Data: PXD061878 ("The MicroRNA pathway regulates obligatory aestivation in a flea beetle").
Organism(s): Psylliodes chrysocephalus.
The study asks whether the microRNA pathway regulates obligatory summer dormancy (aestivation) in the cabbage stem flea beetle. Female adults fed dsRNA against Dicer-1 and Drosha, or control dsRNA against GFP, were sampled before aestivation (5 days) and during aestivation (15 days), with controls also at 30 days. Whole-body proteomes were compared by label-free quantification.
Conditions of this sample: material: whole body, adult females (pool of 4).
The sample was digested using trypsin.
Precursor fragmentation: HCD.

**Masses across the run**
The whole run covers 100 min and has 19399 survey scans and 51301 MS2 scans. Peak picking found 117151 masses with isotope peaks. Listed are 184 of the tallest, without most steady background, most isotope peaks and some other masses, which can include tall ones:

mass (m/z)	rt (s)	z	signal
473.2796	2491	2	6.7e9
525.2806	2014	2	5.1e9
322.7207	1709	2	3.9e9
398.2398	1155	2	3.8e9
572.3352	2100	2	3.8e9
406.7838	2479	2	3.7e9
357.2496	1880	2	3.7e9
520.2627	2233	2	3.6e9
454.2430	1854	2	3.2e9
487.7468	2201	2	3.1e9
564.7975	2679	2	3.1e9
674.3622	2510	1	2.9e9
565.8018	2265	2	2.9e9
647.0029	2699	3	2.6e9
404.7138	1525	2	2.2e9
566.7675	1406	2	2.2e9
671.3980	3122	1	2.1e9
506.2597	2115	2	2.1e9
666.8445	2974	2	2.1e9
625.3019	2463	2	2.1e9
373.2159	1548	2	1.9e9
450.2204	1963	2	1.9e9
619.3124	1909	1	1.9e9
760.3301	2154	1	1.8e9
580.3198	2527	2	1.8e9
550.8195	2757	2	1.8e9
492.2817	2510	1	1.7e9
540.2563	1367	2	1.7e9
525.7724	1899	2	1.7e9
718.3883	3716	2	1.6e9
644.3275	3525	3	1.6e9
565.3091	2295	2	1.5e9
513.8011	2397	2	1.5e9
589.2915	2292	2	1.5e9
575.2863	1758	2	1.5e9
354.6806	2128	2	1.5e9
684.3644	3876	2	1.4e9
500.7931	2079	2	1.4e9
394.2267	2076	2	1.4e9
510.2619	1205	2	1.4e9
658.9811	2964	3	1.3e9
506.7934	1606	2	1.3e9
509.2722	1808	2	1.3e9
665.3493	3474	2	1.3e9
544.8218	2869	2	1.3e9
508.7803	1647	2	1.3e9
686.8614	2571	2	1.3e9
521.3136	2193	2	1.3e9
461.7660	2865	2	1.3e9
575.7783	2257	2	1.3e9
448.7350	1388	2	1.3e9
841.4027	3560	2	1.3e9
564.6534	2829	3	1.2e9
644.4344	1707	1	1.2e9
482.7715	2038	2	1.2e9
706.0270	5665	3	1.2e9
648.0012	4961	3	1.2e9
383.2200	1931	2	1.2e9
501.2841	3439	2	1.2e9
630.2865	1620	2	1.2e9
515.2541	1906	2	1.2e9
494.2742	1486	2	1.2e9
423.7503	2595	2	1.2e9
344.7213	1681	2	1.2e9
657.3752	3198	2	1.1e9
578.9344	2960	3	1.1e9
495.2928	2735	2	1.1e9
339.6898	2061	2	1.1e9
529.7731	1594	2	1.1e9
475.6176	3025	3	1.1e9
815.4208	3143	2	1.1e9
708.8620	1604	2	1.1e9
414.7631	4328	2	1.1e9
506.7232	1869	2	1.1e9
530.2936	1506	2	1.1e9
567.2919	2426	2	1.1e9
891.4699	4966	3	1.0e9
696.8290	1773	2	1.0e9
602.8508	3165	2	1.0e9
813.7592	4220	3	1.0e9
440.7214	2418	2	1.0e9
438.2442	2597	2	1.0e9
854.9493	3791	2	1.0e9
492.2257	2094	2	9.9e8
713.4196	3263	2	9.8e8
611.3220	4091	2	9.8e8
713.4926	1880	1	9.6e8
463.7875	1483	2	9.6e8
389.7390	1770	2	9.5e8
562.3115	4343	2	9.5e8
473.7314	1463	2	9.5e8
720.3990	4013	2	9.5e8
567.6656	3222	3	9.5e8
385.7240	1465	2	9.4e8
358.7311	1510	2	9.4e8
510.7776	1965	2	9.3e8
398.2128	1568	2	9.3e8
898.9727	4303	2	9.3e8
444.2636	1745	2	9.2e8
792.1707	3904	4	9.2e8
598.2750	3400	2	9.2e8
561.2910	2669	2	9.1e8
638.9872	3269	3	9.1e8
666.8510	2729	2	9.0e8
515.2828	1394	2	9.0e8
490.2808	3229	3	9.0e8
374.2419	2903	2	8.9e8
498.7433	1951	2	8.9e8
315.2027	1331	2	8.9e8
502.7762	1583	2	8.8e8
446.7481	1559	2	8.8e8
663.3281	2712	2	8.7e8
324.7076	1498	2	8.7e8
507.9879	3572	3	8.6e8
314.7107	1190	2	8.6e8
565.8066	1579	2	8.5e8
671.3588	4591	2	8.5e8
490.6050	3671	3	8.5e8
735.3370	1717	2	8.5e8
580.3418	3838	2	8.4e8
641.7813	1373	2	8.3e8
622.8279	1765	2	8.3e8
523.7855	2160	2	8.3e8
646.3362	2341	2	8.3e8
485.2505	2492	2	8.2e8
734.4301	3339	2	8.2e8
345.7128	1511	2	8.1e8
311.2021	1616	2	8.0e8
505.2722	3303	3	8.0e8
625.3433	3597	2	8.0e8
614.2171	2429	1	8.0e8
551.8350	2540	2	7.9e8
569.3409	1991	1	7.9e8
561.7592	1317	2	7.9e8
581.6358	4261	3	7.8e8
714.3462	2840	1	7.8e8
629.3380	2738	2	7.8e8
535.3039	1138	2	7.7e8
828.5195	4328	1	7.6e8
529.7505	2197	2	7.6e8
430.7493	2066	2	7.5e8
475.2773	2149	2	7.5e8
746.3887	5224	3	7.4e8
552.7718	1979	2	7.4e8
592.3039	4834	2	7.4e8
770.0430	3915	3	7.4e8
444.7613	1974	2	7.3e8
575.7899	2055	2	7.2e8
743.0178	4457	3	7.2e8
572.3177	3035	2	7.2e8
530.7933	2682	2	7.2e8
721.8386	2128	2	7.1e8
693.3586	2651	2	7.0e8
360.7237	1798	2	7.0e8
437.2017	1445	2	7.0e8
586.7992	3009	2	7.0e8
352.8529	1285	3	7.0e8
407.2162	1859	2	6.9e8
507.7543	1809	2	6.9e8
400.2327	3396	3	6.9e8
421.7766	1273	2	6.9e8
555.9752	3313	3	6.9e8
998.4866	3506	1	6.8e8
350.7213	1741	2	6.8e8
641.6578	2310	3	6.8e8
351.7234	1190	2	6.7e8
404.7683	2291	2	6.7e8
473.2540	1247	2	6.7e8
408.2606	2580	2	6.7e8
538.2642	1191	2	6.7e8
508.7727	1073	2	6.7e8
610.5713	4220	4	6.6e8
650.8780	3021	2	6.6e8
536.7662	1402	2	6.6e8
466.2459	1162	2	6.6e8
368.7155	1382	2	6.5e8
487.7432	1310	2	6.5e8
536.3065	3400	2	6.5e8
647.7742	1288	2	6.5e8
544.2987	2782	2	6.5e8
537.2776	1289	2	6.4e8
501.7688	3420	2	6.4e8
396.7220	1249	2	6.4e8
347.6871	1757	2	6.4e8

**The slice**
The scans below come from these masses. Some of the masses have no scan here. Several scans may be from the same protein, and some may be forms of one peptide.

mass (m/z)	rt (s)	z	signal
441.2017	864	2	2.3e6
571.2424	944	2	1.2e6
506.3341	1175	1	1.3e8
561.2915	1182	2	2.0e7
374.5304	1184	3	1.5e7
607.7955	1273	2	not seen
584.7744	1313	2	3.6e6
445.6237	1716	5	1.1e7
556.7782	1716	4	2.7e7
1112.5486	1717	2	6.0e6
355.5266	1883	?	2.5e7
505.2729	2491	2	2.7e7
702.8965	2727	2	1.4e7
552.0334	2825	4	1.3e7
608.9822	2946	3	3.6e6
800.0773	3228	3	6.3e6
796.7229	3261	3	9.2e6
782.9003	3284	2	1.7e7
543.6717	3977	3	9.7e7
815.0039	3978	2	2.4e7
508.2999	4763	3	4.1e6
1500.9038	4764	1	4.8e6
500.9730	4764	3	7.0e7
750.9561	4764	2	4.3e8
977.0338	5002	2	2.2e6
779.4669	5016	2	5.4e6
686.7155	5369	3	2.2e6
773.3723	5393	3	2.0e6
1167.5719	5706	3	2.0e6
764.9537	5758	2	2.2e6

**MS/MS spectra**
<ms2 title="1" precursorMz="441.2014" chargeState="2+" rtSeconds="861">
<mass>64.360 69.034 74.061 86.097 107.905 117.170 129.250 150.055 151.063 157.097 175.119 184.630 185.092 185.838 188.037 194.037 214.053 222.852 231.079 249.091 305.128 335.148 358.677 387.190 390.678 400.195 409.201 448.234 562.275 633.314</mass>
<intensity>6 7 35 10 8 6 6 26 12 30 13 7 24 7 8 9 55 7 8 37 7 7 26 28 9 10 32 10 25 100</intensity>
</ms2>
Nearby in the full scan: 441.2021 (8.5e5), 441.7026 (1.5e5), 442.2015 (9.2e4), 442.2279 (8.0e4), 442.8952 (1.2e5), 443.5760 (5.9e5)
Proposed sequence: TM(ox)ANIC(cam)R
Probability correct: 99%
Ions assigned: 74.06 [a1] | 86.10 [imm(L/I)] | 175.12 [y1] | 185.09 [b2-CH4SO] | 231.08 [b2-H2O] | 249.09 [b2] | 335.15 [y2] | 358.68 [y6-CH4SO^2] | 390.68 [y6^2] | 409.20 [precursor-CH4SO^2] | 448.23 [y3] | 562.28 [y4] | 633.31 [y5]

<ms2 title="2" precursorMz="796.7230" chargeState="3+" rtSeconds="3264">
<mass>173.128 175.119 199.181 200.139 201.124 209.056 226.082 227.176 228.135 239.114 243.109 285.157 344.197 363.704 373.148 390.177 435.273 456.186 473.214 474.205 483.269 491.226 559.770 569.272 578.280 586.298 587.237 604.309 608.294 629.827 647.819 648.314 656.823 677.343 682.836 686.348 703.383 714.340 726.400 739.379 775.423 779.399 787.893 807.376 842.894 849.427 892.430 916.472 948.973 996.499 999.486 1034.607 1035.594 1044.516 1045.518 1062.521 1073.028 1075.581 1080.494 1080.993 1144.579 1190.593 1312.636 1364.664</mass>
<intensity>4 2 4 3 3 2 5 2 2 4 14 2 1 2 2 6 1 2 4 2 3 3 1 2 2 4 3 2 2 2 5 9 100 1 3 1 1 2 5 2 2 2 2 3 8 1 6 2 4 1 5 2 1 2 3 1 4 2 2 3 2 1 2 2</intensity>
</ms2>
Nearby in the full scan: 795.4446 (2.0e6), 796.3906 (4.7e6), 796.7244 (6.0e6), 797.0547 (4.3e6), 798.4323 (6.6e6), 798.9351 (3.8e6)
Proposed sequence: NQFTLVAWDPPGYGDSRPPNR as its M+1 isotope
Probability correct: 99%
Ions assigned: 175.12 [y1] | 226.08 [b2-NH3] | 243.11 [b2] | 363.70 [y6^2] | 373.15 [b3-NH3] | 390.18 [b3] | 473.21 [b4-H2O] | 483.27 [y4] | 491.23 [b4] | 559.77 [y10^2] | 586.30 [b5-H2O] | 604.31 [b5] | 608.29 [y11^2] | 647.82 [y12-H2O^2] | 648.31 [y12-NH3^2] | 656.82 [y12^2] | 686.35 [b6-NH3] | 703.38 [b6] | 714.34 [y13^2] | 726.40 [y6] | 807.38 [y14^2] | 842.89 [y15^2] | 892.43 [y16^2] | 948.97 [y17^2] | 999.49 [y18^2] | 1073.03 [y19^2] | 1312.64 [y12]

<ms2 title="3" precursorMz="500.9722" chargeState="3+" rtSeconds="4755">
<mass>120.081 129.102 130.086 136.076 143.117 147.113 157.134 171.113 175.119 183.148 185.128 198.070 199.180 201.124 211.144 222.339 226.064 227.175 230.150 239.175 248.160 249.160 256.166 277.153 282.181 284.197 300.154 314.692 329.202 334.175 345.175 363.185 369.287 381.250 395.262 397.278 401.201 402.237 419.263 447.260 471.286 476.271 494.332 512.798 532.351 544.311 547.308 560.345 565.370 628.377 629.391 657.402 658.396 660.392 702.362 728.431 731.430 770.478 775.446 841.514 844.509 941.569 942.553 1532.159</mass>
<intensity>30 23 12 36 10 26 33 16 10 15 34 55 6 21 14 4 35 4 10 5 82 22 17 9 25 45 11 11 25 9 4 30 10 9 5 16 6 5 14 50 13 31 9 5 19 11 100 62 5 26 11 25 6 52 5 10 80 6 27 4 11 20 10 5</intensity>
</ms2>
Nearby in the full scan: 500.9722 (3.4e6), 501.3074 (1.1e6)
Proposed sequence: IGIIYPLAIALDTK
Probability correct: 99%
Ions assigned: 129.10 [y1-H2O] | 130.09 [y1-NH3] | 136.08 [imm(Y)] | 143.12 [a2] | 147.11 [y1] | 157.13 [internal LA-CO] | 171.11 [b2] | 183.15 [internal PL-CO] | 185.13 [internal LA] | 199.18 [internal II-CO] | 211.14 [internal PL] | 227.18 [internal II] | 230.15 [y2-H2O] | 248.16 [y2] | 249.16 [internal IY-CO] | 256.17 [internal AIA] | 277.15 [internal IY] | 282.18 [internal PLA] | 284.20 [b3] | 300.15 [internal ALD] | 345.18 [y3-H2O] | 363.19 [y3] | 369.29 [a4] | 395.26 [internal PLAI] | 397.28 [b4] | 401.20 [internal ALDT] | 447.26 [internal GIIY] | 471.29 [y9^2] | 476.27 [y4] | 532.35 [a5] | 544.31 [y10-NH3^2] | 547.31 [y5] | 560.35 [b5] | 657.40 [b6] | 660.39 [y6] | 731.43 [y7] | 770.48 [b7] | 841.51 [b8] | 844.51 [y8] | 941.57 [y9]

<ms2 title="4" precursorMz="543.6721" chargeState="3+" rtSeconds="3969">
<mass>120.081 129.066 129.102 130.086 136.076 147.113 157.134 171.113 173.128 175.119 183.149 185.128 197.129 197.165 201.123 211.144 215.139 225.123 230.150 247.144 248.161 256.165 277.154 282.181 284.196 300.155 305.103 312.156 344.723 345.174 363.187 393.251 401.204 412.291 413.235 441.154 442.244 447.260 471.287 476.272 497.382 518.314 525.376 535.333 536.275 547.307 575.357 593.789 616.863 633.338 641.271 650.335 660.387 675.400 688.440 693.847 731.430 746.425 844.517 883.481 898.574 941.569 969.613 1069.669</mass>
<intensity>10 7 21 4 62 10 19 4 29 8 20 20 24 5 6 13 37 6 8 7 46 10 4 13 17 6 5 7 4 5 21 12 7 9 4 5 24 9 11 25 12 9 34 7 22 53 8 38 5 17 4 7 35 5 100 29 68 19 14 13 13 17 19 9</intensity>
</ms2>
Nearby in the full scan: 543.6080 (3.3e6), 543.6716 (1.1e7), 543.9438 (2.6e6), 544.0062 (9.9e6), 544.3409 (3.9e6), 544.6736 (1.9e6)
Against scan 3, the neutral mass is about 128.10 Da heavier. Shared peaks include scan 3's y3, y4, y5, y6, y7, y8, y9 and y9^2. Moved by the same mass: that scan's b3 to 412.29 (b4 here), b4 to 525.38 (b5 here), b5 to 688.44 (b6 here), b7 to 898.57 (b8 here), b8 to 969.61 (b9 here).
Proposed sequence: KIGIIYPLAIALDTK
Probability correct: 99%
Ions assigned: 129.10 [y1-H2O] | 130.09 [y1-NH3] | 136.08 [imm(Y)] | 147.11 [y1] | 157.13 [internal LA-CO] | 171.11 [internal IG] | 183.15 [internal PL-CO] | 185.13 [internal LA] | 211.14 [internal PL] | 230.15 [y2-H2O] | 248.16 [y2] | 256.17 [internal AIA] | 277.15 [internal IY] | 282.18 [b3-NH3] | 284.20 [internal IGI] | 300.16 [internal ALD] | 344.72 [b6^2] | 345.17 [y3-H2O] | 363.19 [y3] | 393.25 [b7^2] | 401.20 [internal ALDT] | 412.29 [b4] | 447.26 [internal GIIY] | 471.29 [y9^2] | 476.27 [y4] | 497.38 [a5] | 525.38 [b5] | 547.31 [y5] | 660.39 [y6] | 688.44 [b6] | 731.43 [y7] | 844.52 [y8] | 898.57 [b8] | 941.57 [y9] | 969.61 [b9]

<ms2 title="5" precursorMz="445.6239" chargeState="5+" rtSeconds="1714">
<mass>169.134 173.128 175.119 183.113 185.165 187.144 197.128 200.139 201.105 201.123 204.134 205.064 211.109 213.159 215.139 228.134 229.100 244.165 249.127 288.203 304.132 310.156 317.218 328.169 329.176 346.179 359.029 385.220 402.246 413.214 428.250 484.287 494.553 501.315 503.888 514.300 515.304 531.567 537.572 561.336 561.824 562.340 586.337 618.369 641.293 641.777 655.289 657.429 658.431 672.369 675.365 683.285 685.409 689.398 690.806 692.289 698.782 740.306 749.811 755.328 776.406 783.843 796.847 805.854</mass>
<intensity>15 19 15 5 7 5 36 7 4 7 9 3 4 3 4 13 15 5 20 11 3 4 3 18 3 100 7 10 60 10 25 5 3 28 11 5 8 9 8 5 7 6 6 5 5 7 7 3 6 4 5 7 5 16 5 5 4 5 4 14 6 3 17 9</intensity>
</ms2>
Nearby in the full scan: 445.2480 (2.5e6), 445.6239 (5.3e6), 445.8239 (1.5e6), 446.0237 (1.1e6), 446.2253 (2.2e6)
Proposed sequence: LNFSHGSHEYHAETIVNIR
Probability correct: 99%
Ions assigned: 175.12 [y1] | 200.14 [a2] | 211.11 [b2-NH3] | 228.13 [b2] | 288.20 [y2] | 385.22 [y3-NH3] | 402.25 [y3] | 428.25 [internal TIVN] | 484.29 [y4-NH3] | 501.32 [y4] | 503.89 [b13^3] | 537.57 [b14^3] | 655.29 [b11^2] | 690.81 [b12^2] | 755.33 [b13^2] | 796.85 [b14-H2O^2] | 805.85 [b14^2]

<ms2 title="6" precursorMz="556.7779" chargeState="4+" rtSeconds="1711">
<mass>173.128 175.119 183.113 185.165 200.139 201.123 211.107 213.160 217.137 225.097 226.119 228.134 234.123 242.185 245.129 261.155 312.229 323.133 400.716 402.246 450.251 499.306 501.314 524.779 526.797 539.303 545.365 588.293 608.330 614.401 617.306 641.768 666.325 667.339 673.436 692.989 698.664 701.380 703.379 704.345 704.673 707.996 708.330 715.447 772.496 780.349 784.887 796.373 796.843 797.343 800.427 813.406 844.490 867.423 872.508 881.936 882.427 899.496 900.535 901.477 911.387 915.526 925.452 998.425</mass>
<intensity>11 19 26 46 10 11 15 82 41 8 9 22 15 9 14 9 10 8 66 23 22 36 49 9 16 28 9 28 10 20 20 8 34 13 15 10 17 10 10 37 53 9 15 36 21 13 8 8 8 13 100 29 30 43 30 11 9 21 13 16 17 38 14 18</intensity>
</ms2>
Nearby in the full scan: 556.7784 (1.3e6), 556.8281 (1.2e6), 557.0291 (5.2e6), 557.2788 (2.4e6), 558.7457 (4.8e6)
Same neutral mass as scan 5, at another charge and at about the same time. Shared peaks include that scan's b2, y1, y3 and y4.
Proposed sequence: LNFSHGSHEYHAETIVNIR
Probability correct: 99%
Ions assigned: 175.12 [y1] | 200.14 [a2] | 211.11 [b2-NH3] | 228.13 [b2] | 402.25 [y3] | 501.31 [y4] | 526.80 [y9^2] | 588.29 [y15^3] | 608.33 [y10^2] | 614.40 [y5] | 617.31 [y16^3] | 666.33 [y17^3] | 704.35 [y18^3] | 704.67 [y18^3 iso1] | 715.45 [y6] | 784.89 [y13^2] | 796.84 [b14-H2O^2] | 797.34 [b14-NH3^2] | 813.41 [y14^2] | 844.49 [y7] | 881.94 [y15^2] | 915.53 [y8] | 925.45 [y16^2]
Likely also present: VIVPADTAAVR (2+), giving 213.16 [b2] | 312.23 [b3] | 703.38 [y7] | 800.43 [y8] | 899.50 [y9]

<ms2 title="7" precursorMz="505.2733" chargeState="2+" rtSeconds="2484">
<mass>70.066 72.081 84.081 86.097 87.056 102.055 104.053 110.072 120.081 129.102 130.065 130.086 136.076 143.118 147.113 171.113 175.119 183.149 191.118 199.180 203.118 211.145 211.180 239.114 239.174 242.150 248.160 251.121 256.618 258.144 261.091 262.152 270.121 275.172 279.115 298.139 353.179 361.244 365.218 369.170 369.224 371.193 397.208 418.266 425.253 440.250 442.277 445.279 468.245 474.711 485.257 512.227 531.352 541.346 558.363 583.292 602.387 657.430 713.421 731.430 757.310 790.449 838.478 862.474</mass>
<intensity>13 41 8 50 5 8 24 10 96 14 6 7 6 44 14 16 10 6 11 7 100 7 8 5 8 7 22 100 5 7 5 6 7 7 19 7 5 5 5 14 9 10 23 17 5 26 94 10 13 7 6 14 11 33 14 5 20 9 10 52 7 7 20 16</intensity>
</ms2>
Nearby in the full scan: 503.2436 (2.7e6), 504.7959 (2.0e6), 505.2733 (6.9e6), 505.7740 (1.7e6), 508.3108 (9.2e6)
Proposed sequence: FMEALGITK
Probability correct: 99%
Ions assigned: 84.08 [imm(K-NH3)] | 86.10 [imm(L/I)] | 102.06 [imm(E)] | 104.05 [imm(M)] | 120.08 [imm(F)] | 129.10 [y1-H2O] | 130.09 [y1-NH3] | 147.11 [y1] | 242.15 [internal ALG] | 248.16 [y2] | 251.12 [a2] | 279.12 [b2] | 361.24 [y3] | 371.19 [internal EALG] | 418.27 [y4] | 531.35 [y5] | 602.39 [y6] | 713.42 [y7-H2O] | 731.43 [y7] | 862.47 [y8]

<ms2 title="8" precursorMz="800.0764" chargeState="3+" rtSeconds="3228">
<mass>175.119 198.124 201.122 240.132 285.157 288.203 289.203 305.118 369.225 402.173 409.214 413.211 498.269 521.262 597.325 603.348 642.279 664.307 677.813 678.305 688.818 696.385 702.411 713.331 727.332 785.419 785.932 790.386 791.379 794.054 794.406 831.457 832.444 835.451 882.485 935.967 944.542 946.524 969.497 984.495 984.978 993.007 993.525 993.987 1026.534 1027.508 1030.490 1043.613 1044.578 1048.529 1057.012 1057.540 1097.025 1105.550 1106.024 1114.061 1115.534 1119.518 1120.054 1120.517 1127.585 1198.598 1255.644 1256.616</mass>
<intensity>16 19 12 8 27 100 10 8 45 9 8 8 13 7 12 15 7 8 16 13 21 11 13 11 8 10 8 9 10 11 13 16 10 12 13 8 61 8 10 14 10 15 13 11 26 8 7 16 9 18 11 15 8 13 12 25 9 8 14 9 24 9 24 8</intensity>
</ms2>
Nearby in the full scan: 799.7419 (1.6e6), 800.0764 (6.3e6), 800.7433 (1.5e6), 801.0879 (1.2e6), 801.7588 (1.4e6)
Proposed sequence: no reliable match

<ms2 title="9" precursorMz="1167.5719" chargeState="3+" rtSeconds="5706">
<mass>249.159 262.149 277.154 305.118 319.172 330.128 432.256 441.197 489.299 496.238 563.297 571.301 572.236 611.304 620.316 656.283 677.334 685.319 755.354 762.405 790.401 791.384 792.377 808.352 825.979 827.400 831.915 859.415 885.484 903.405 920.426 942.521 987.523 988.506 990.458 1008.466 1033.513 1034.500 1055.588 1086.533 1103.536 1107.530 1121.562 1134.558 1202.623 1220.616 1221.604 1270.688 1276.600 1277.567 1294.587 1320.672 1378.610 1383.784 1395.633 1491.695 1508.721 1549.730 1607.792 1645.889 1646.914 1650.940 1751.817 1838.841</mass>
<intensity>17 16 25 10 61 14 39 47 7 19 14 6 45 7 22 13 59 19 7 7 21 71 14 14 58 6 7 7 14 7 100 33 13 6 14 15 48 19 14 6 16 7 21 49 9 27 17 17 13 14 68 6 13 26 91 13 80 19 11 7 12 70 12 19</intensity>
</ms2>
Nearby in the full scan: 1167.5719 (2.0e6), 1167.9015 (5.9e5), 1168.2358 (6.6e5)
Proposed sequence: IYLDDGLMSLVVDDISGSVLTC(cam)TIENGGMLGSR
Probability correct: 99%
Ions assigned: 249.16 [a2] | 262.15 [y2] | 277.15 [b2] | 319.17 [y3] | 330.13 [internal VDD] | 432.26 [y4] | 563.30 [y5] | 620.32 [y6] | 677.33 [y7] | 762.41 [a7] | 790.40 [b7] | 791.38 [y8] | 903.41 [y9-NH3] | 920.43 [y9] | 990.46 [b9-H2O] | 1008.47 [b9] | 1033.51 [y10] | 1103.54 [b10-H2O] | 1121.56 [b10] | 1134.56 [y11] | 1202.62 [b11-H2O] | 1220.62 [b11] | 1276.60 [y12-H2O] | 1277.57 [y12-NH3] | 1294.59 [y12] | 1378.61 [y13-NH3] | 1395.63 [y13] | 1491.70 [y14-NH3] | 1508.72 [y14] | 1549.73 [b14] | 1607.79 [y15] | 1751.82 [y17] | 1838.84 [y18]

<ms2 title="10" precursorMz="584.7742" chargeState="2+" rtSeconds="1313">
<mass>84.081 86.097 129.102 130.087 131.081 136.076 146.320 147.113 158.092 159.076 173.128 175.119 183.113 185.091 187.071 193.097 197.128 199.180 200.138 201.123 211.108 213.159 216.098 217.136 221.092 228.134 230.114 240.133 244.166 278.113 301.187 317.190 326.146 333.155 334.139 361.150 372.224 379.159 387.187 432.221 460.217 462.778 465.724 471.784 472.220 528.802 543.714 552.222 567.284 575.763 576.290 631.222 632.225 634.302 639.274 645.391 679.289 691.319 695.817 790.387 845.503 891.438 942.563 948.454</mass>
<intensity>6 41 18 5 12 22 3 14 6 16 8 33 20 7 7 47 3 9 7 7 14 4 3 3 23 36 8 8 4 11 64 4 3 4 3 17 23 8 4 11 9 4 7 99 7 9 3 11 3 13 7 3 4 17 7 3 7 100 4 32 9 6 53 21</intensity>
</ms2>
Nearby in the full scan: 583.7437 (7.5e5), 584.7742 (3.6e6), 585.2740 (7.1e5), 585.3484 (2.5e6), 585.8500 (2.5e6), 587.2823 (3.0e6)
Proposed sequence: GYGTVGGMEAAR
Probability correct: 99%
Ions assigned: 136.08 [imm(Y)] | 158.09 [y1-NH3] | 175.12 [y1] | 193.10 [a2] | 221.09 [b2] | 278.11 [b3] | 317.19 [y3] | 361.15 [b4-H2O] | 379.16 [b4] | 387.19 [y8-NH3^2] | 460.22 [b5-H2O] | 465.72 [y10-H2O^2] | 575.76 [precursor-H2O^2] | 634.30 [y6] | 691.32 [y7] | 790.39 [y8] | 891.44 [y9] | 948.45 [y10]

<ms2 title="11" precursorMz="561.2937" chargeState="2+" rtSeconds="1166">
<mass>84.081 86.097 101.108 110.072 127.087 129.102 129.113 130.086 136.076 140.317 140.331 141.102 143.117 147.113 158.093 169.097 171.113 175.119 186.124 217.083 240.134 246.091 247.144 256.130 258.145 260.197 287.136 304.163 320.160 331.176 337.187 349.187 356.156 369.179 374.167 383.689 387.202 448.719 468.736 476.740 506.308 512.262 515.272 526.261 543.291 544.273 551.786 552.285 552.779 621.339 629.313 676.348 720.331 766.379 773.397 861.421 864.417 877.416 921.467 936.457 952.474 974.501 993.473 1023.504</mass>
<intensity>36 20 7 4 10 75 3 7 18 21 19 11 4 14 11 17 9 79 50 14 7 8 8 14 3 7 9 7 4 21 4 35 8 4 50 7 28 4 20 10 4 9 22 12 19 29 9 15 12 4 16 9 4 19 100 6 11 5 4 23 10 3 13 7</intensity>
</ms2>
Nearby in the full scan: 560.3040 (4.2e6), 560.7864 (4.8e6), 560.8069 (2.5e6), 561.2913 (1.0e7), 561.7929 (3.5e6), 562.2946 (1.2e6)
Proposed sequence: GKYPLEC(cam)VR
Probability correct: 95%
Ions assigned: 84.08 [imm(K-NH3)] | 86.10 [imm(L/I)] | 101.11 [imm(K)] | 129.11 [imm(R)] | 136.08 [imm(Y)] | 158.09 [y1-NH3] | 169.10 [b2-NH3] | 175.12 [y1] | 186.12 [b2] | 331.18 [b3-H2O] | 349.19 [b3] | 387.20 [y6^2] | 468.74 [y7^2] | 552.29 [precursor-H2O^2] | 552.78 [precursor-NH3^2] | 676.35 [y5] | 773.40 [y6] | 936.46 [y7]

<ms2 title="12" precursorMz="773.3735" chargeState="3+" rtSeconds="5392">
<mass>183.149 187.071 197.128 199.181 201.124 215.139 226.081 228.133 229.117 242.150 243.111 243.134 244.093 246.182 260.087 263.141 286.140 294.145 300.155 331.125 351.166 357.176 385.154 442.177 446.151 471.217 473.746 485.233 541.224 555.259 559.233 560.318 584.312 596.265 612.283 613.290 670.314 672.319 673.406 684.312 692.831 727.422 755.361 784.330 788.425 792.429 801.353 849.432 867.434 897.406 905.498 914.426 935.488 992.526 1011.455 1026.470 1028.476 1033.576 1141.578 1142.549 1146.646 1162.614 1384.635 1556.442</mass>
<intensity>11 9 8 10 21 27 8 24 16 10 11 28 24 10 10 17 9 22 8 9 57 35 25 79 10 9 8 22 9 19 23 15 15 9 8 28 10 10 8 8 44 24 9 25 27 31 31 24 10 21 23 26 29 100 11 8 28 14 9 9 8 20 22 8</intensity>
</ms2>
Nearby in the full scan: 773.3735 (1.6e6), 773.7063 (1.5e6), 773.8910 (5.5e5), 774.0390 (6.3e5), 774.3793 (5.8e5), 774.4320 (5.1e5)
Proposed sequence: IENQQGMLNLNEIIDASDGIM
Probability correct: 99%
Ions assigned: 215.14 [a2] | 243.13 [b2] | 260.09 [internal SDG] | 263.14 [y2] | 286.14 [internal DGI] | 300.16 [internal IDA] | 331.13 [internal ASDG] | 357.18 [b3] | 471.22 [internal NLNE] | 485.23 [b4] | 596.27 [b5-NH3] | 613.29 [b5] | 670.31 [b6] | 784.33 [b7-NH3] | 801.35 [b7] | 897.41 [b8-NH3] | 914.43 [b8] | 1011.46 [b9-NH3] | 1028.48 [b9] | 1141.58 [b10] | 1384.64 [b12]

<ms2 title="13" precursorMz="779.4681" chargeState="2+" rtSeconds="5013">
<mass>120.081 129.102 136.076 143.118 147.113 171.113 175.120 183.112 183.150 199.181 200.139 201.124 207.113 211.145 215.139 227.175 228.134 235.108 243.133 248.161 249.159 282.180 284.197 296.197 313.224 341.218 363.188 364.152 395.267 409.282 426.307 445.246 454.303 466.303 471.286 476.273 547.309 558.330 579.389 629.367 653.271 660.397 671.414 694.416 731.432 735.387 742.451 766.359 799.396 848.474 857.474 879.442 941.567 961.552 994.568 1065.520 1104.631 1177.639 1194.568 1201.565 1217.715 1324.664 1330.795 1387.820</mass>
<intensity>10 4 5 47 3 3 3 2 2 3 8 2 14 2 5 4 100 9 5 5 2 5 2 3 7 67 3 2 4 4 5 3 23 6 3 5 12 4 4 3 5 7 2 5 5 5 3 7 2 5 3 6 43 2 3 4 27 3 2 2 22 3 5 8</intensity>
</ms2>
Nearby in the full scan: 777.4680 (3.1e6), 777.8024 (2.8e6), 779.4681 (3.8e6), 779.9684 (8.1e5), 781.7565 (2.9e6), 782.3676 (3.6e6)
Compared with scan 3, the neutral mass is about 57.03 Da heavier. The peaks in common include that scan's y2, y3, y4, y5, y6, y7, y9 and y9^2. Shifted by that mass: scan 3's b2 to 228.13, b3 to 341.22, b4 to 454.30.
Proposed sequence: (cam)-IGIIYPLAIALDTK
Probability correct: 90%
Ions assigned: 129.10 [y1-H2O] | 136.08 [imm(Y)] | 143.12 [a1] | 147.11 [y1] | 171.11 [b1] | 183.15 [internal PL-CO] | 199.18 [internal II-CO] | 200.14 [a2] | 211.15 [internal PL] | 227.18 [internal II] | 228.13 [b2] | 248.16 [y2] | 282.18 [internal PLA] | 284.20 [internal GII] | 313.22 [a3] | 341.22 [b3] | 363.19 [y3] | 395.27 [internal PLAI] | 426.31 [a4] | 445.25 [internal YPLA] | 454.30 [b4] | 466.30 [internal PLAIA] | 471.29 [y9^2] | 476.27 [y4] | 547.31 [y5] | 579.39 [internal PLAIAL] | 660.40 [y6] | 694.42 [y13^2] | 731.43 [y7] | 941.57 [y9] | 1104.63 [y10] | 1217.72 [y11] | 1330.80 [y12] | 1387.82 [y13]

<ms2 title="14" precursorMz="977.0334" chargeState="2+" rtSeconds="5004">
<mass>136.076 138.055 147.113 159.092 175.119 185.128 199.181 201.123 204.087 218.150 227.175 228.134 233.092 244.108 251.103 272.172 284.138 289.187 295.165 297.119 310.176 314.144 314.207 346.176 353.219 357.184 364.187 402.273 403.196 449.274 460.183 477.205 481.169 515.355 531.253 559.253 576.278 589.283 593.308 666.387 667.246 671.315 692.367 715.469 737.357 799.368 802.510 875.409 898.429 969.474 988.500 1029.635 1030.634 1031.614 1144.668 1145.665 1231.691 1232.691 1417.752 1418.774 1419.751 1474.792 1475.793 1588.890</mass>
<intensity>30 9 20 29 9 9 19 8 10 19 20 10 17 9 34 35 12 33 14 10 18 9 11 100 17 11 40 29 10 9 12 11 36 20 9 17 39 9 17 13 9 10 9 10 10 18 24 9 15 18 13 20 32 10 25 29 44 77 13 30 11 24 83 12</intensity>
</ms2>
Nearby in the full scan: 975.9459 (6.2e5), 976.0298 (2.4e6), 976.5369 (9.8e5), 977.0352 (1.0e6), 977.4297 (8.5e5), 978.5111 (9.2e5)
Proposed sequence: YSLLGWSDGGISSIILAAK as its M+2 isotope
Probability correct: 99%
Ions assigned: 136.08 [imm(Y)] | 147.11 [y1] | 159.09 [imm(W)] | 201.12 [y2-NH3] | 218.15 [y2] | 228.13 [internal GGI] | 233.09 [b2-H2O] | 251.10 [b2] | 289.19 [y3] | 314.21 [internal SLL] | 346.18 [b3-H2O] | 364.19 [b3] | 402.27 [y4] | 515.36 [y5] | 715.47 [y7] | 802.51 [y8] | 1029.64 [y11] | 1030.63 [y11 iso1] | 1144.67 [y12] | 1145.67 [y12 iso1] | 1231.69 [y13] | 1232.69 [y13 iso1] | 1474.79 [y15] | 1475.79 [y15 iso1]

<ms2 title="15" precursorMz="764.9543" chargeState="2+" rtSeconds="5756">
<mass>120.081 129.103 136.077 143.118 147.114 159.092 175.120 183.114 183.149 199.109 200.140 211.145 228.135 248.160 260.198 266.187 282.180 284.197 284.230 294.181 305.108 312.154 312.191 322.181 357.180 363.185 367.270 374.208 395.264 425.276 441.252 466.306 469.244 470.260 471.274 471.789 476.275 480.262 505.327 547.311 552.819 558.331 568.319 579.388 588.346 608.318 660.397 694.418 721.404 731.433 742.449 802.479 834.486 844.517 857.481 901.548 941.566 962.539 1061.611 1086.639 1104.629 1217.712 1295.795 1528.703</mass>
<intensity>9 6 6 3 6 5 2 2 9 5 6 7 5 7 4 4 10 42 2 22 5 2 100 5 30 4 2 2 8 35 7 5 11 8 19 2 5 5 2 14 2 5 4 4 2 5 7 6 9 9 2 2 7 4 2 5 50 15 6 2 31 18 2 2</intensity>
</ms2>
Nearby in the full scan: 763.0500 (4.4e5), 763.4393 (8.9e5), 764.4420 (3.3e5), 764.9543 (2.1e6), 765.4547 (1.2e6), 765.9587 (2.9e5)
Relative to scan 3, this peptide measures about 28.00 Da heavier. Shared peaks include scan 3's y2, y3, y4, y5, y6, y7, y8 and y9. Shifted by that mass: scan 3's b2 to 199.11, b3 to 312.19, b4 to 425.28, b5 to 588.35.
Proposed sequence: (fo)-IGIIYPLAIALDTK
Probability correct: 85%
Ions assigned: 129.10 [y1-H2O] | 136.08 [imm(Y)] | 147.11 [y1] | 183.15 [internal PL-CO] | 199.11 [b2] | 211.15 [internal PL] | 248.16 [y2] | 282.18 [internal PLA] | 284.20 [a3] | 294.18 [b3-H2O] | 312.19 [b3] | 363.19 [y3] | 374.21 [internal IYP] | 395.26 [internal PLAI] | 425.28 [b4] | 466.31 [internal PLAIA] | 476.28 [y4] | 547.31 [y5] | 552.82 [y10^2] | 579.39 [internal PLAIAL] | 588.35 [b5] | 660.40 [y6] | 694.42 [y13^2] | 731.43 [y7] | 844.52 [y8] | 941.57 [y9] | 1086.64 [y10-H2O] | 1104.63 [y10] | 1217.71 [y11]

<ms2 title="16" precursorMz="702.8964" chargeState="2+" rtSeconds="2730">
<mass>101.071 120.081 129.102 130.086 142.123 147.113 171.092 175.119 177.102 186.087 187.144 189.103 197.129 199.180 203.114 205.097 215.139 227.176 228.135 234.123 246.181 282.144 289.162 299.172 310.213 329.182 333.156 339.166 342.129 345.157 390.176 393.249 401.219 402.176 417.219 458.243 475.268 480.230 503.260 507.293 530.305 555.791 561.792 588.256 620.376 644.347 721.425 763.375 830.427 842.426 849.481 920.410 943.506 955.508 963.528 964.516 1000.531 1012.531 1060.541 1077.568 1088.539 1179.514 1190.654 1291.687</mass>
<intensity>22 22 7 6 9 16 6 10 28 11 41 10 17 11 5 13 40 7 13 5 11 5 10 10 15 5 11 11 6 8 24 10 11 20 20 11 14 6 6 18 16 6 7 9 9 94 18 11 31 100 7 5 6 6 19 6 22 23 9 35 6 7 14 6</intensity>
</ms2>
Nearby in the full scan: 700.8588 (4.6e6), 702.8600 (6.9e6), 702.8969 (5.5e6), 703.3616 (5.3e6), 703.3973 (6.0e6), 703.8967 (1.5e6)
Proposed sequence: ITINNQTINFVK
Probability correct: 99%
Ions assigned: 101.07 [imm(Q)] | 120.08 [imm(F)] | 129.10 [y1-H2O] | 130.09 [y1-NH3] | 147.11 [y1] | 187.14 [a2] | 197.13 [b2-H2O] | 215.14 [b2] | 246.18 [y2] | 310.21 [b3-H2O] | 329.18 [internal TIN] | 393.25 [y3] | 507.29 [y4] | 620.38 [y5] | 721.43 [y6] | 849.48 [y7] | 963.53 [y8] | 1012.53 [b9] | 1060.54 [y9-NH3] | 1077.57 [y9] | 1190.65 [y10] | 1291.69 [y11]

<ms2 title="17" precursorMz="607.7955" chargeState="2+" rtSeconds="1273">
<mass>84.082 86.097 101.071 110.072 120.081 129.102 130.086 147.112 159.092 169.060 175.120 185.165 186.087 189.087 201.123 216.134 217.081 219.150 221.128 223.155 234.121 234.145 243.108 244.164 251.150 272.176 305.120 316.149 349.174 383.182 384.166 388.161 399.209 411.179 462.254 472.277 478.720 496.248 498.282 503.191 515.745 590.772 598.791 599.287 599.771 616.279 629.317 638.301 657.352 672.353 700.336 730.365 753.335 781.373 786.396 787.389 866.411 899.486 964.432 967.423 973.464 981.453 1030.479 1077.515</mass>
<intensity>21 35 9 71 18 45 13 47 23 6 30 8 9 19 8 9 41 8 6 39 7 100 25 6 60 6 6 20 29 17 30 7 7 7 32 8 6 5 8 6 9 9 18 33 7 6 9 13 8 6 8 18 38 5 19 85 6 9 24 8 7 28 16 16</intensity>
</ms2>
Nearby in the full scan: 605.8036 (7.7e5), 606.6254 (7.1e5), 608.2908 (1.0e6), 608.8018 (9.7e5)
Proposed sequence: HLC(cam)NLDIN(deam)SK
Probability correct: 99%
Ions assigned: 84.08 [imm(K-NH3)] | 86.10 [imm(L/I)] | 110.07 [imm(H)] | 129.10 [y1-H2O] | 130.09 [y1-NH3] | 147.11 [y1] | 216.13 [y2-H2O] | 223.16 [a2] | 234.15 [y2] | 251.15 [b2] | 316.15 [internal IN(deam)S] | 349.17 [y3] | 383.18 [a3] | 388.16 [internal LC(cam)N] | 411.18 [b3] | 462.25 [y4] | 503.19 [internal C(cam)NLD] | 598.79 [precursor-H2O^2] | 599.29 [precursor-NH3^2] | 638.30 [b5] | 672.35 [y6-H2O] | 753.34 [b6] | 786.40 [y7-H2O] | 787.39 [y7-NH3] | 866.41 [b7] | 964.43 [y8] | 981.45 [b8] | 1077.52 [y9]

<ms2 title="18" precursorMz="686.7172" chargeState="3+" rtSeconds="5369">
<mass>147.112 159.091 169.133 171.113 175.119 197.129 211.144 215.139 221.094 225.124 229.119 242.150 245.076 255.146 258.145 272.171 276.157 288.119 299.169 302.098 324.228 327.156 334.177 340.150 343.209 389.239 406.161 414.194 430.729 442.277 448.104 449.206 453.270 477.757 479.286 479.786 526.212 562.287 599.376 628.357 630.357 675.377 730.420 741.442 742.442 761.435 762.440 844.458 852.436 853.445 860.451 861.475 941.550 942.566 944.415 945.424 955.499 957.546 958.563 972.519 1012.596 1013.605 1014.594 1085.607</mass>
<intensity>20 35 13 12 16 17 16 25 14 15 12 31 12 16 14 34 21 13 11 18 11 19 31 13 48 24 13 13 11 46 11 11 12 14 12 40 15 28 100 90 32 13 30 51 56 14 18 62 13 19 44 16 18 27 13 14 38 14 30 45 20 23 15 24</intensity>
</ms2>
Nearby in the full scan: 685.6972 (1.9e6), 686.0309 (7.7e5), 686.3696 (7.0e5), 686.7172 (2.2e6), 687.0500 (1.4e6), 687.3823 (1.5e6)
Proposed sequence: LGYLDIQGLLQNMPLLEK
Probability correct: 99%
Ions assigned: 147.11 [y1] | 171.11 [b2] | 258.15 [y2-H2O] | 276.16 [y2] | 299.17 [internal IQG] | 324.23 [internal PLL] | 334.18 [b3] | 389.24 [y3] | 449.21 [internal GYLD] | 453.27 [internal PLLE] | 477.76 [y8-H2O^2] | 562.29 [b5] | 599.38 [y5] | 628.36 [y11^2] | 675.38 [b6] | 730.42 [y6] | 844.46 [y7] | 860.45 [b8] | 955.50 [y8-NH3] | 972.52 [y8] | 1085.61 [y9]
Likely also present: ELDEGISEAVASLIWVAPR (3+), giving 175.12 [y1] | 272.17 [y2] | 343.21 [y3] | 442.28 [y4] | 741.44 [y6] | 944.42 [b9] | 1012.60 [y9]

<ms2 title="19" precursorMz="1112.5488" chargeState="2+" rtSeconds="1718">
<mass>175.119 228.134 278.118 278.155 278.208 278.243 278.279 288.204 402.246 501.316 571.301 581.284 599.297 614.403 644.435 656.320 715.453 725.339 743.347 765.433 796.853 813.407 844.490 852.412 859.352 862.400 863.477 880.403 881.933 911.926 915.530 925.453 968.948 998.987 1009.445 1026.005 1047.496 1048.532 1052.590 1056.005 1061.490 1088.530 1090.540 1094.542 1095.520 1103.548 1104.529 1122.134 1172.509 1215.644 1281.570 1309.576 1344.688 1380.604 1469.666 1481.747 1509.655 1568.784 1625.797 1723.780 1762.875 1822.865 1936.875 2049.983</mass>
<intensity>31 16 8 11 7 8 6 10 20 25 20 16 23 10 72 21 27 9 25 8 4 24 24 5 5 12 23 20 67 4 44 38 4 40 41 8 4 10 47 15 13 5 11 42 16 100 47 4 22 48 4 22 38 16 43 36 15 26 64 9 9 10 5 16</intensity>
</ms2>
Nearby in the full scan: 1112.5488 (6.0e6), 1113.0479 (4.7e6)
The same neutral mass as scan 5, at another charge and at about the same time. Shared peaks include that scan's b2, y1, y2, y3 and y4.
Proposed sequence: LNFSHGSHEYHAETIVNIR
Probability correct: 99%
Ions assigned: 175.12 [y1] | 228.13 [b2] | 288.20 [y2] | 402.25 [y3] | 501.32 [y4] | 571.30 [a5] | 581.28 [b5-H2O] | 599.30 [b5] | 614.40 [y5] | 656.32 [b6] | 715.45 [y6] | 725.34 [b7-H2O] | 743.35 [b7] | 796.85 [b14-H2O^2] | 813.41 [y14^2] | 844.49 [y7] | 852.41 [a8] | 862.40 [b15^2] | 880.40 [b8] | 881.93 [y15^2] | 911.93 [b16^2] | 915.53 [y8] | 925.45 [y16^2] | 968.95 [b17^2] | 998.99 [y17^2] | 1009.45 [b9] | 1047.50 [y18-NH3^2] | 1052.59 [y9] | 1056.01 [y18^2] | 1103.55 [precursor-H2O^2] | 1172.51 [b10] | 1215.64 [y10] | 1281.57 [a11] | 1309.58 [b11] | 1344.69 [y11] | 1380.60 [b12] | 1481.75 [y12] | 1509.66 [b13] | 1568.78 [y13] | 1625.80 [y14] | 1723.78 [b15] | 1762.88 [y15] | 1822.87 [b16] | 1936.88 [b17] | 2049.98 [b18]

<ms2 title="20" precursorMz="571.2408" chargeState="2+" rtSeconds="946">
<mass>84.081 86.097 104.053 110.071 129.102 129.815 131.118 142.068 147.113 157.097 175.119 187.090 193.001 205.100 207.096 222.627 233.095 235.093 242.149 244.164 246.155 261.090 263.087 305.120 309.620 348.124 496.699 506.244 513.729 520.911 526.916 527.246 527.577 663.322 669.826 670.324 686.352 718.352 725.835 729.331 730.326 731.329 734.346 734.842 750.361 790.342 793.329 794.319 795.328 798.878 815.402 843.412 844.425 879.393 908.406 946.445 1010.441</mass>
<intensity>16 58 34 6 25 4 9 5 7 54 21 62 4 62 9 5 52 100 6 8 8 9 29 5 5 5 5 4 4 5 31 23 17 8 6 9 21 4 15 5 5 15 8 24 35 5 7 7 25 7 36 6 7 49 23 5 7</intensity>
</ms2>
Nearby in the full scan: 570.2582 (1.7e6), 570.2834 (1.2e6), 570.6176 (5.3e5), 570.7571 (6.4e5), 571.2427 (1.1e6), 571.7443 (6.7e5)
Proposed sequence: MMESGM(ox)NVAR
Probability correct: 90%
Ions assigned: 104.05 [imm(M)] | 175.12 [y1] | 235.09 [a2] | 246.16 [y2] | 263.09 [b2] | 348.12 [internal MES] | 663.32 [y6] | 686.35 [y7-CH4SO] | 750.36 [y7] | 815.40 [y8-CH4SO] | 879.39 [y8] | 1010.44 [y9]

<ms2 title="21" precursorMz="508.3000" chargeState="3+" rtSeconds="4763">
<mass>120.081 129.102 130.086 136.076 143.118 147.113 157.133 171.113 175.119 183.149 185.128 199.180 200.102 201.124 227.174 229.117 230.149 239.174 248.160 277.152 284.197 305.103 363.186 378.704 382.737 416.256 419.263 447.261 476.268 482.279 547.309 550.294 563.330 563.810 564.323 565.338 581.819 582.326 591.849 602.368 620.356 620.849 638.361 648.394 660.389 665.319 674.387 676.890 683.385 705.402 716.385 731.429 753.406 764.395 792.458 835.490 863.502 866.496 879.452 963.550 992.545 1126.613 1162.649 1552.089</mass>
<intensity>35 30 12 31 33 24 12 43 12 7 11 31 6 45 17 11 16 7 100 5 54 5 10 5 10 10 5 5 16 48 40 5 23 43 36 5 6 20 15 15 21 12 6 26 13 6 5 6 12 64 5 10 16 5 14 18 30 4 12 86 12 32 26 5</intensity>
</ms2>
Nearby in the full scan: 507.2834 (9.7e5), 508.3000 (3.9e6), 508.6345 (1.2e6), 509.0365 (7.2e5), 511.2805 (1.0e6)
Proposed sequence: no peptide assigned

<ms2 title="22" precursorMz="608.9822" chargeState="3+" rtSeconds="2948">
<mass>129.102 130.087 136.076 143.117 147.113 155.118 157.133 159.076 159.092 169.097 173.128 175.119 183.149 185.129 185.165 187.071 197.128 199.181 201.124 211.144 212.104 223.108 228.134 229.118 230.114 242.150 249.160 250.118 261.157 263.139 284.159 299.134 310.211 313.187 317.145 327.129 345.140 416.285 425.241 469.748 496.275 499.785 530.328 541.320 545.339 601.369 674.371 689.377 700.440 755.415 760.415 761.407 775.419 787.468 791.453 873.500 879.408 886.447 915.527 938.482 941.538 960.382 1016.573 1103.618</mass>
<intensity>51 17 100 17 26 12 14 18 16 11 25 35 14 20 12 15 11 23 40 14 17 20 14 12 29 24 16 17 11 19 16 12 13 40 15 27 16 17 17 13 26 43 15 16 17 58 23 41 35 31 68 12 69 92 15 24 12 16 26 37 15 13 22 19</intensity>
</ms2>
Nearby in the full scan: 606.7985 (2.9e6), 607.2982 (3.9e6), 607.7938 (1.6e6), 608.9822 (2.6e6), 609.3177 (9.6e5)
Proposed sequence: MKAPLVDMYTEEGLVK as its M+1 isotope
Probability correct: 99%
Ions assigned: 129.10 [y1-H2O] | 130.09 [y1-NH3] | 136.08 [imm(Y)] | 147.11 [y1] | 310.21 [internal PLV] | 416.29 [y4] | 425.24 [internal PLVD] | 469.75 [y8^2] | 541.32 [b5] | 545.34 [y5] | 674.37 [y6] | 755.42 [b7] | 775.42 [y7] | 886.45 [b8] | 938.48 [y8]

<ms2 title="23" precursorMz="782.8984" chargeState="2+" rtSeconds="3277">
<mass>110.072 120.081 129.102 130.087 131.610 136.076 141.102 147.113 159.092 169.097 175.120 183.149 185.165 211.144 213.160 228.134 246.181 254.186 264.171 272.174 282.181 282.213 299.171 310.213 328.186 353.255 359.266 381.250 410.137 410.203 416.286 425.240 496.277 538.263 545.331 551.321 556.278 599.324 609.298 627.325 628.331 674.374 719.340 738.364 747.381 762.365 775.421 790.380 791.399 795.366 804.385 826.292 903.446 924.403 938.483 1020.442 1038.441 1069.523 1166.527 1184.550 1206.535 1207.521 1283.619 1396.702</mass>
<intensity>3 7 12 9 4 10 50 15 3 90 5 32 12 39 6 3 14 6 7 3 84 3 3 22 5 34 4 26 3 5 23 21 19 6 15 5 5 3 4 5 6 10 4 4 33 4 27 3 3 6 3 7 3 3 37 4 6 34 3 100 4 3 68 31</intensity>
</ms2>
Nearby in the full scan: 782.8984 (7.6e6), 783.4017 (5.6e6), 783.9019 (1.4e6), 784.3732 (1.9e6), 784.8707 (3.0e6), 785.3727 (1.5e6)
Proposed sequence: APLVDMYTEEGLVK
Probability correct: 99%
Ions assigned: 129.10 [y1-H2O] | 130.09 [y1-NH3] | 136.08 [imm(Y)] | 141.10 [a2] | 147.11 [y1] | 169.10 [b2] | 183.15 [internal PL-CO] | 185.17 [internal LV-CO] | 211.14 [internal PL] | 213.16 [internal LV] | 246.18 [y2] | 254.19 [a3] | 264.17 [b3-H2O] | 282.18 [b3] | 310.21 [internal PLV] | 328.19 [internal LVD] | 353.26 [a4] | 359.27 [y3] | 381.25 [b4] | 410.14 [internal DMY] | 416.29 [y4] | 425.24 [internal PLVD] | 496.28 [b5] | 545.33 [y5] | 556.28 [internal PLVDM] | 674.37 [y6] | 719.34 [internal PLVDMY] | 747.38 [y13^2] | 775.42 [y7] | 790.38 [b7] | 938.48 [y8] | 1069.52 [y9] | 1184.55 [y10] | 1206.54 [b11] | 1283.62 [y11] | 1396.70 [y12]

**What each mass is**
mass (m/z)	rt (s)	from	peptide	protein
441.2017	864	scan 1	TM(ox)ANIC(cam)R	Pyruvate kinase (A0A9P0GF63)
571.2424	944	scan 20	MMESGM(ox)NVAR	Pyruvate kinase (A0A9P0GF63)
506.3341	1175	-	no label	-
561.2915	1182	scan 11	GKYPLEC(cam)VR	Pyruvate kinase (A0A9P0GF63)
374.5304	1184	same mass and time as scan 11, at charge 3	GKYPLEC(cam)VR	Pyruvate kinase (A0A9P0GF63)
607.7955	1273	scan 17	HLC(cam)NLDIN(deam)SK	Pyruvate kinase (A0A9P0GF63)
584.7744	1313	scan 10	GYGTVGGMEAAR	Epidermal growth factor receptor substrate 15-like 1 (A0A9P0GAJ0)
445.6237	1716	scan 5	LNFSHGSHEYHAETIVNIR	Pyruvate kinase (A0A9P0GF63)
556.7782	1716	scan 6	LNFSHGSHEYHAETIVNIR	Pyruvate kinase (A0A9P0GF63)
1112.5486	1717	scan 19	LNFSHGSHEYHAETIVNIR	Pyruvate kinase (A0A9P0GF63)
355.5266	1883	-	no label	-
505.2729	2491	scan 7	FMEALGITK	AB hydrolase-1 domain-containing protein (A0A9P0D9W1)
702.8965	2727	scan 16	ITINNQTINFVK	AB hydrolase-1 domain-containing protein (A0A9P0D9W1)
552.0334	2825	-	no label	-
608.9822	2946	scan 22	MKAPLVDMYTEEGLVK as its M+1 isotope	AB hydrolase-1 domain-containing protein (A0A9P0D9W1)
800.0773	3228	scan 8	no label	-
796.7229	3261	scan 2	NQFTLVAWDPPGYGDSRPPNR as its M+1 isotope	AB hydrolase-1 domain-containing protein (A0A9P0D9W1)
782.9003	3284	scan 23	APLVDMYTEEGLVK	AB hydrolase-1 domain-containing protein (A0A9P0D9W1)
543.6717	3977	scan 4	KIGIIYPLAIALDTK	Pyruvate kinase (A0A9P0GF63)
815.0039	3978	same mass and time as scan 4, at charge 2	KIGIIYPLAIALDTK	Pyruvate kinase (A0A9P0GF63)
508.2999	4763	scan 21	no label	-
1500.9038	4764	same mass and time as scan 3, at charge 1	IGIIYPLAIALDTK	Pyruvate kinase (A0A9P0GF63)
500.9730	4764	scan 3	IGIIYPLAIALDTK	Pyruvate kinase (A0A9P0GF63)
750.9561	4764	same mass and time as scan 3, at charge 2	IGIIYPLAIALDTK	Pyruvate kinase (A0A9P0GF63)
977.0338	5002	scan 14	YSLLGWSDGGISSIILAAK as its M+2 isotope	AB hydrolase-1 domain-containing protein (A0A9P0D9W1)
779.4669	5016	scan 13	(cam)-IGIIYPLAIALDTK	Pyruvate kinase (A0A9P0GF63)
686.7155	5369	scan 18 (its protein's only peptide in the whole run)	LGYLDIQGLLQNMPLLEK	LRRCT domain-containing protein (A0A9P0D036) (rests on one peptide)
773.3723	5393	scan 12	IENQQGMLNLNEIIDASDGIM	Pyruvate kinase (A0A9P0GF63)
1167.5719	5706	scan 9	IYLDDGLMSLVVDDISGSVLTC(cam)TIENGGMLGSR	Pyruvate kinase (A0A9P0GF63)
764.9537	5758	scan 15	(fo)-IGIIYPLAIALDTK	Pyruvate kinase (A0A9P0GF63)

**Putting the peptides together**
- Scans 1, 3, 4, 5, 6, 9, 11, 12, 13, 15, 17, 19 and 20: 9 peptides of Pyruvate kinase (PSYICH_LOCUS8214, A0A9P0GF63). These scans cover residues 83-92, 118-146, 155-169, 228-260, 310-330 and 407-422 of its 510 residues.
- Scans 2, 7, 14, 16, 22 and 23: 6 peptides of AB hydrolase-1 domain-containing protein (PSYICH_LOCUS13468, A0A9P0D9W1). These scans cover residues 36-47, 79-99, 116-143 and 181-196 of its 283 residues.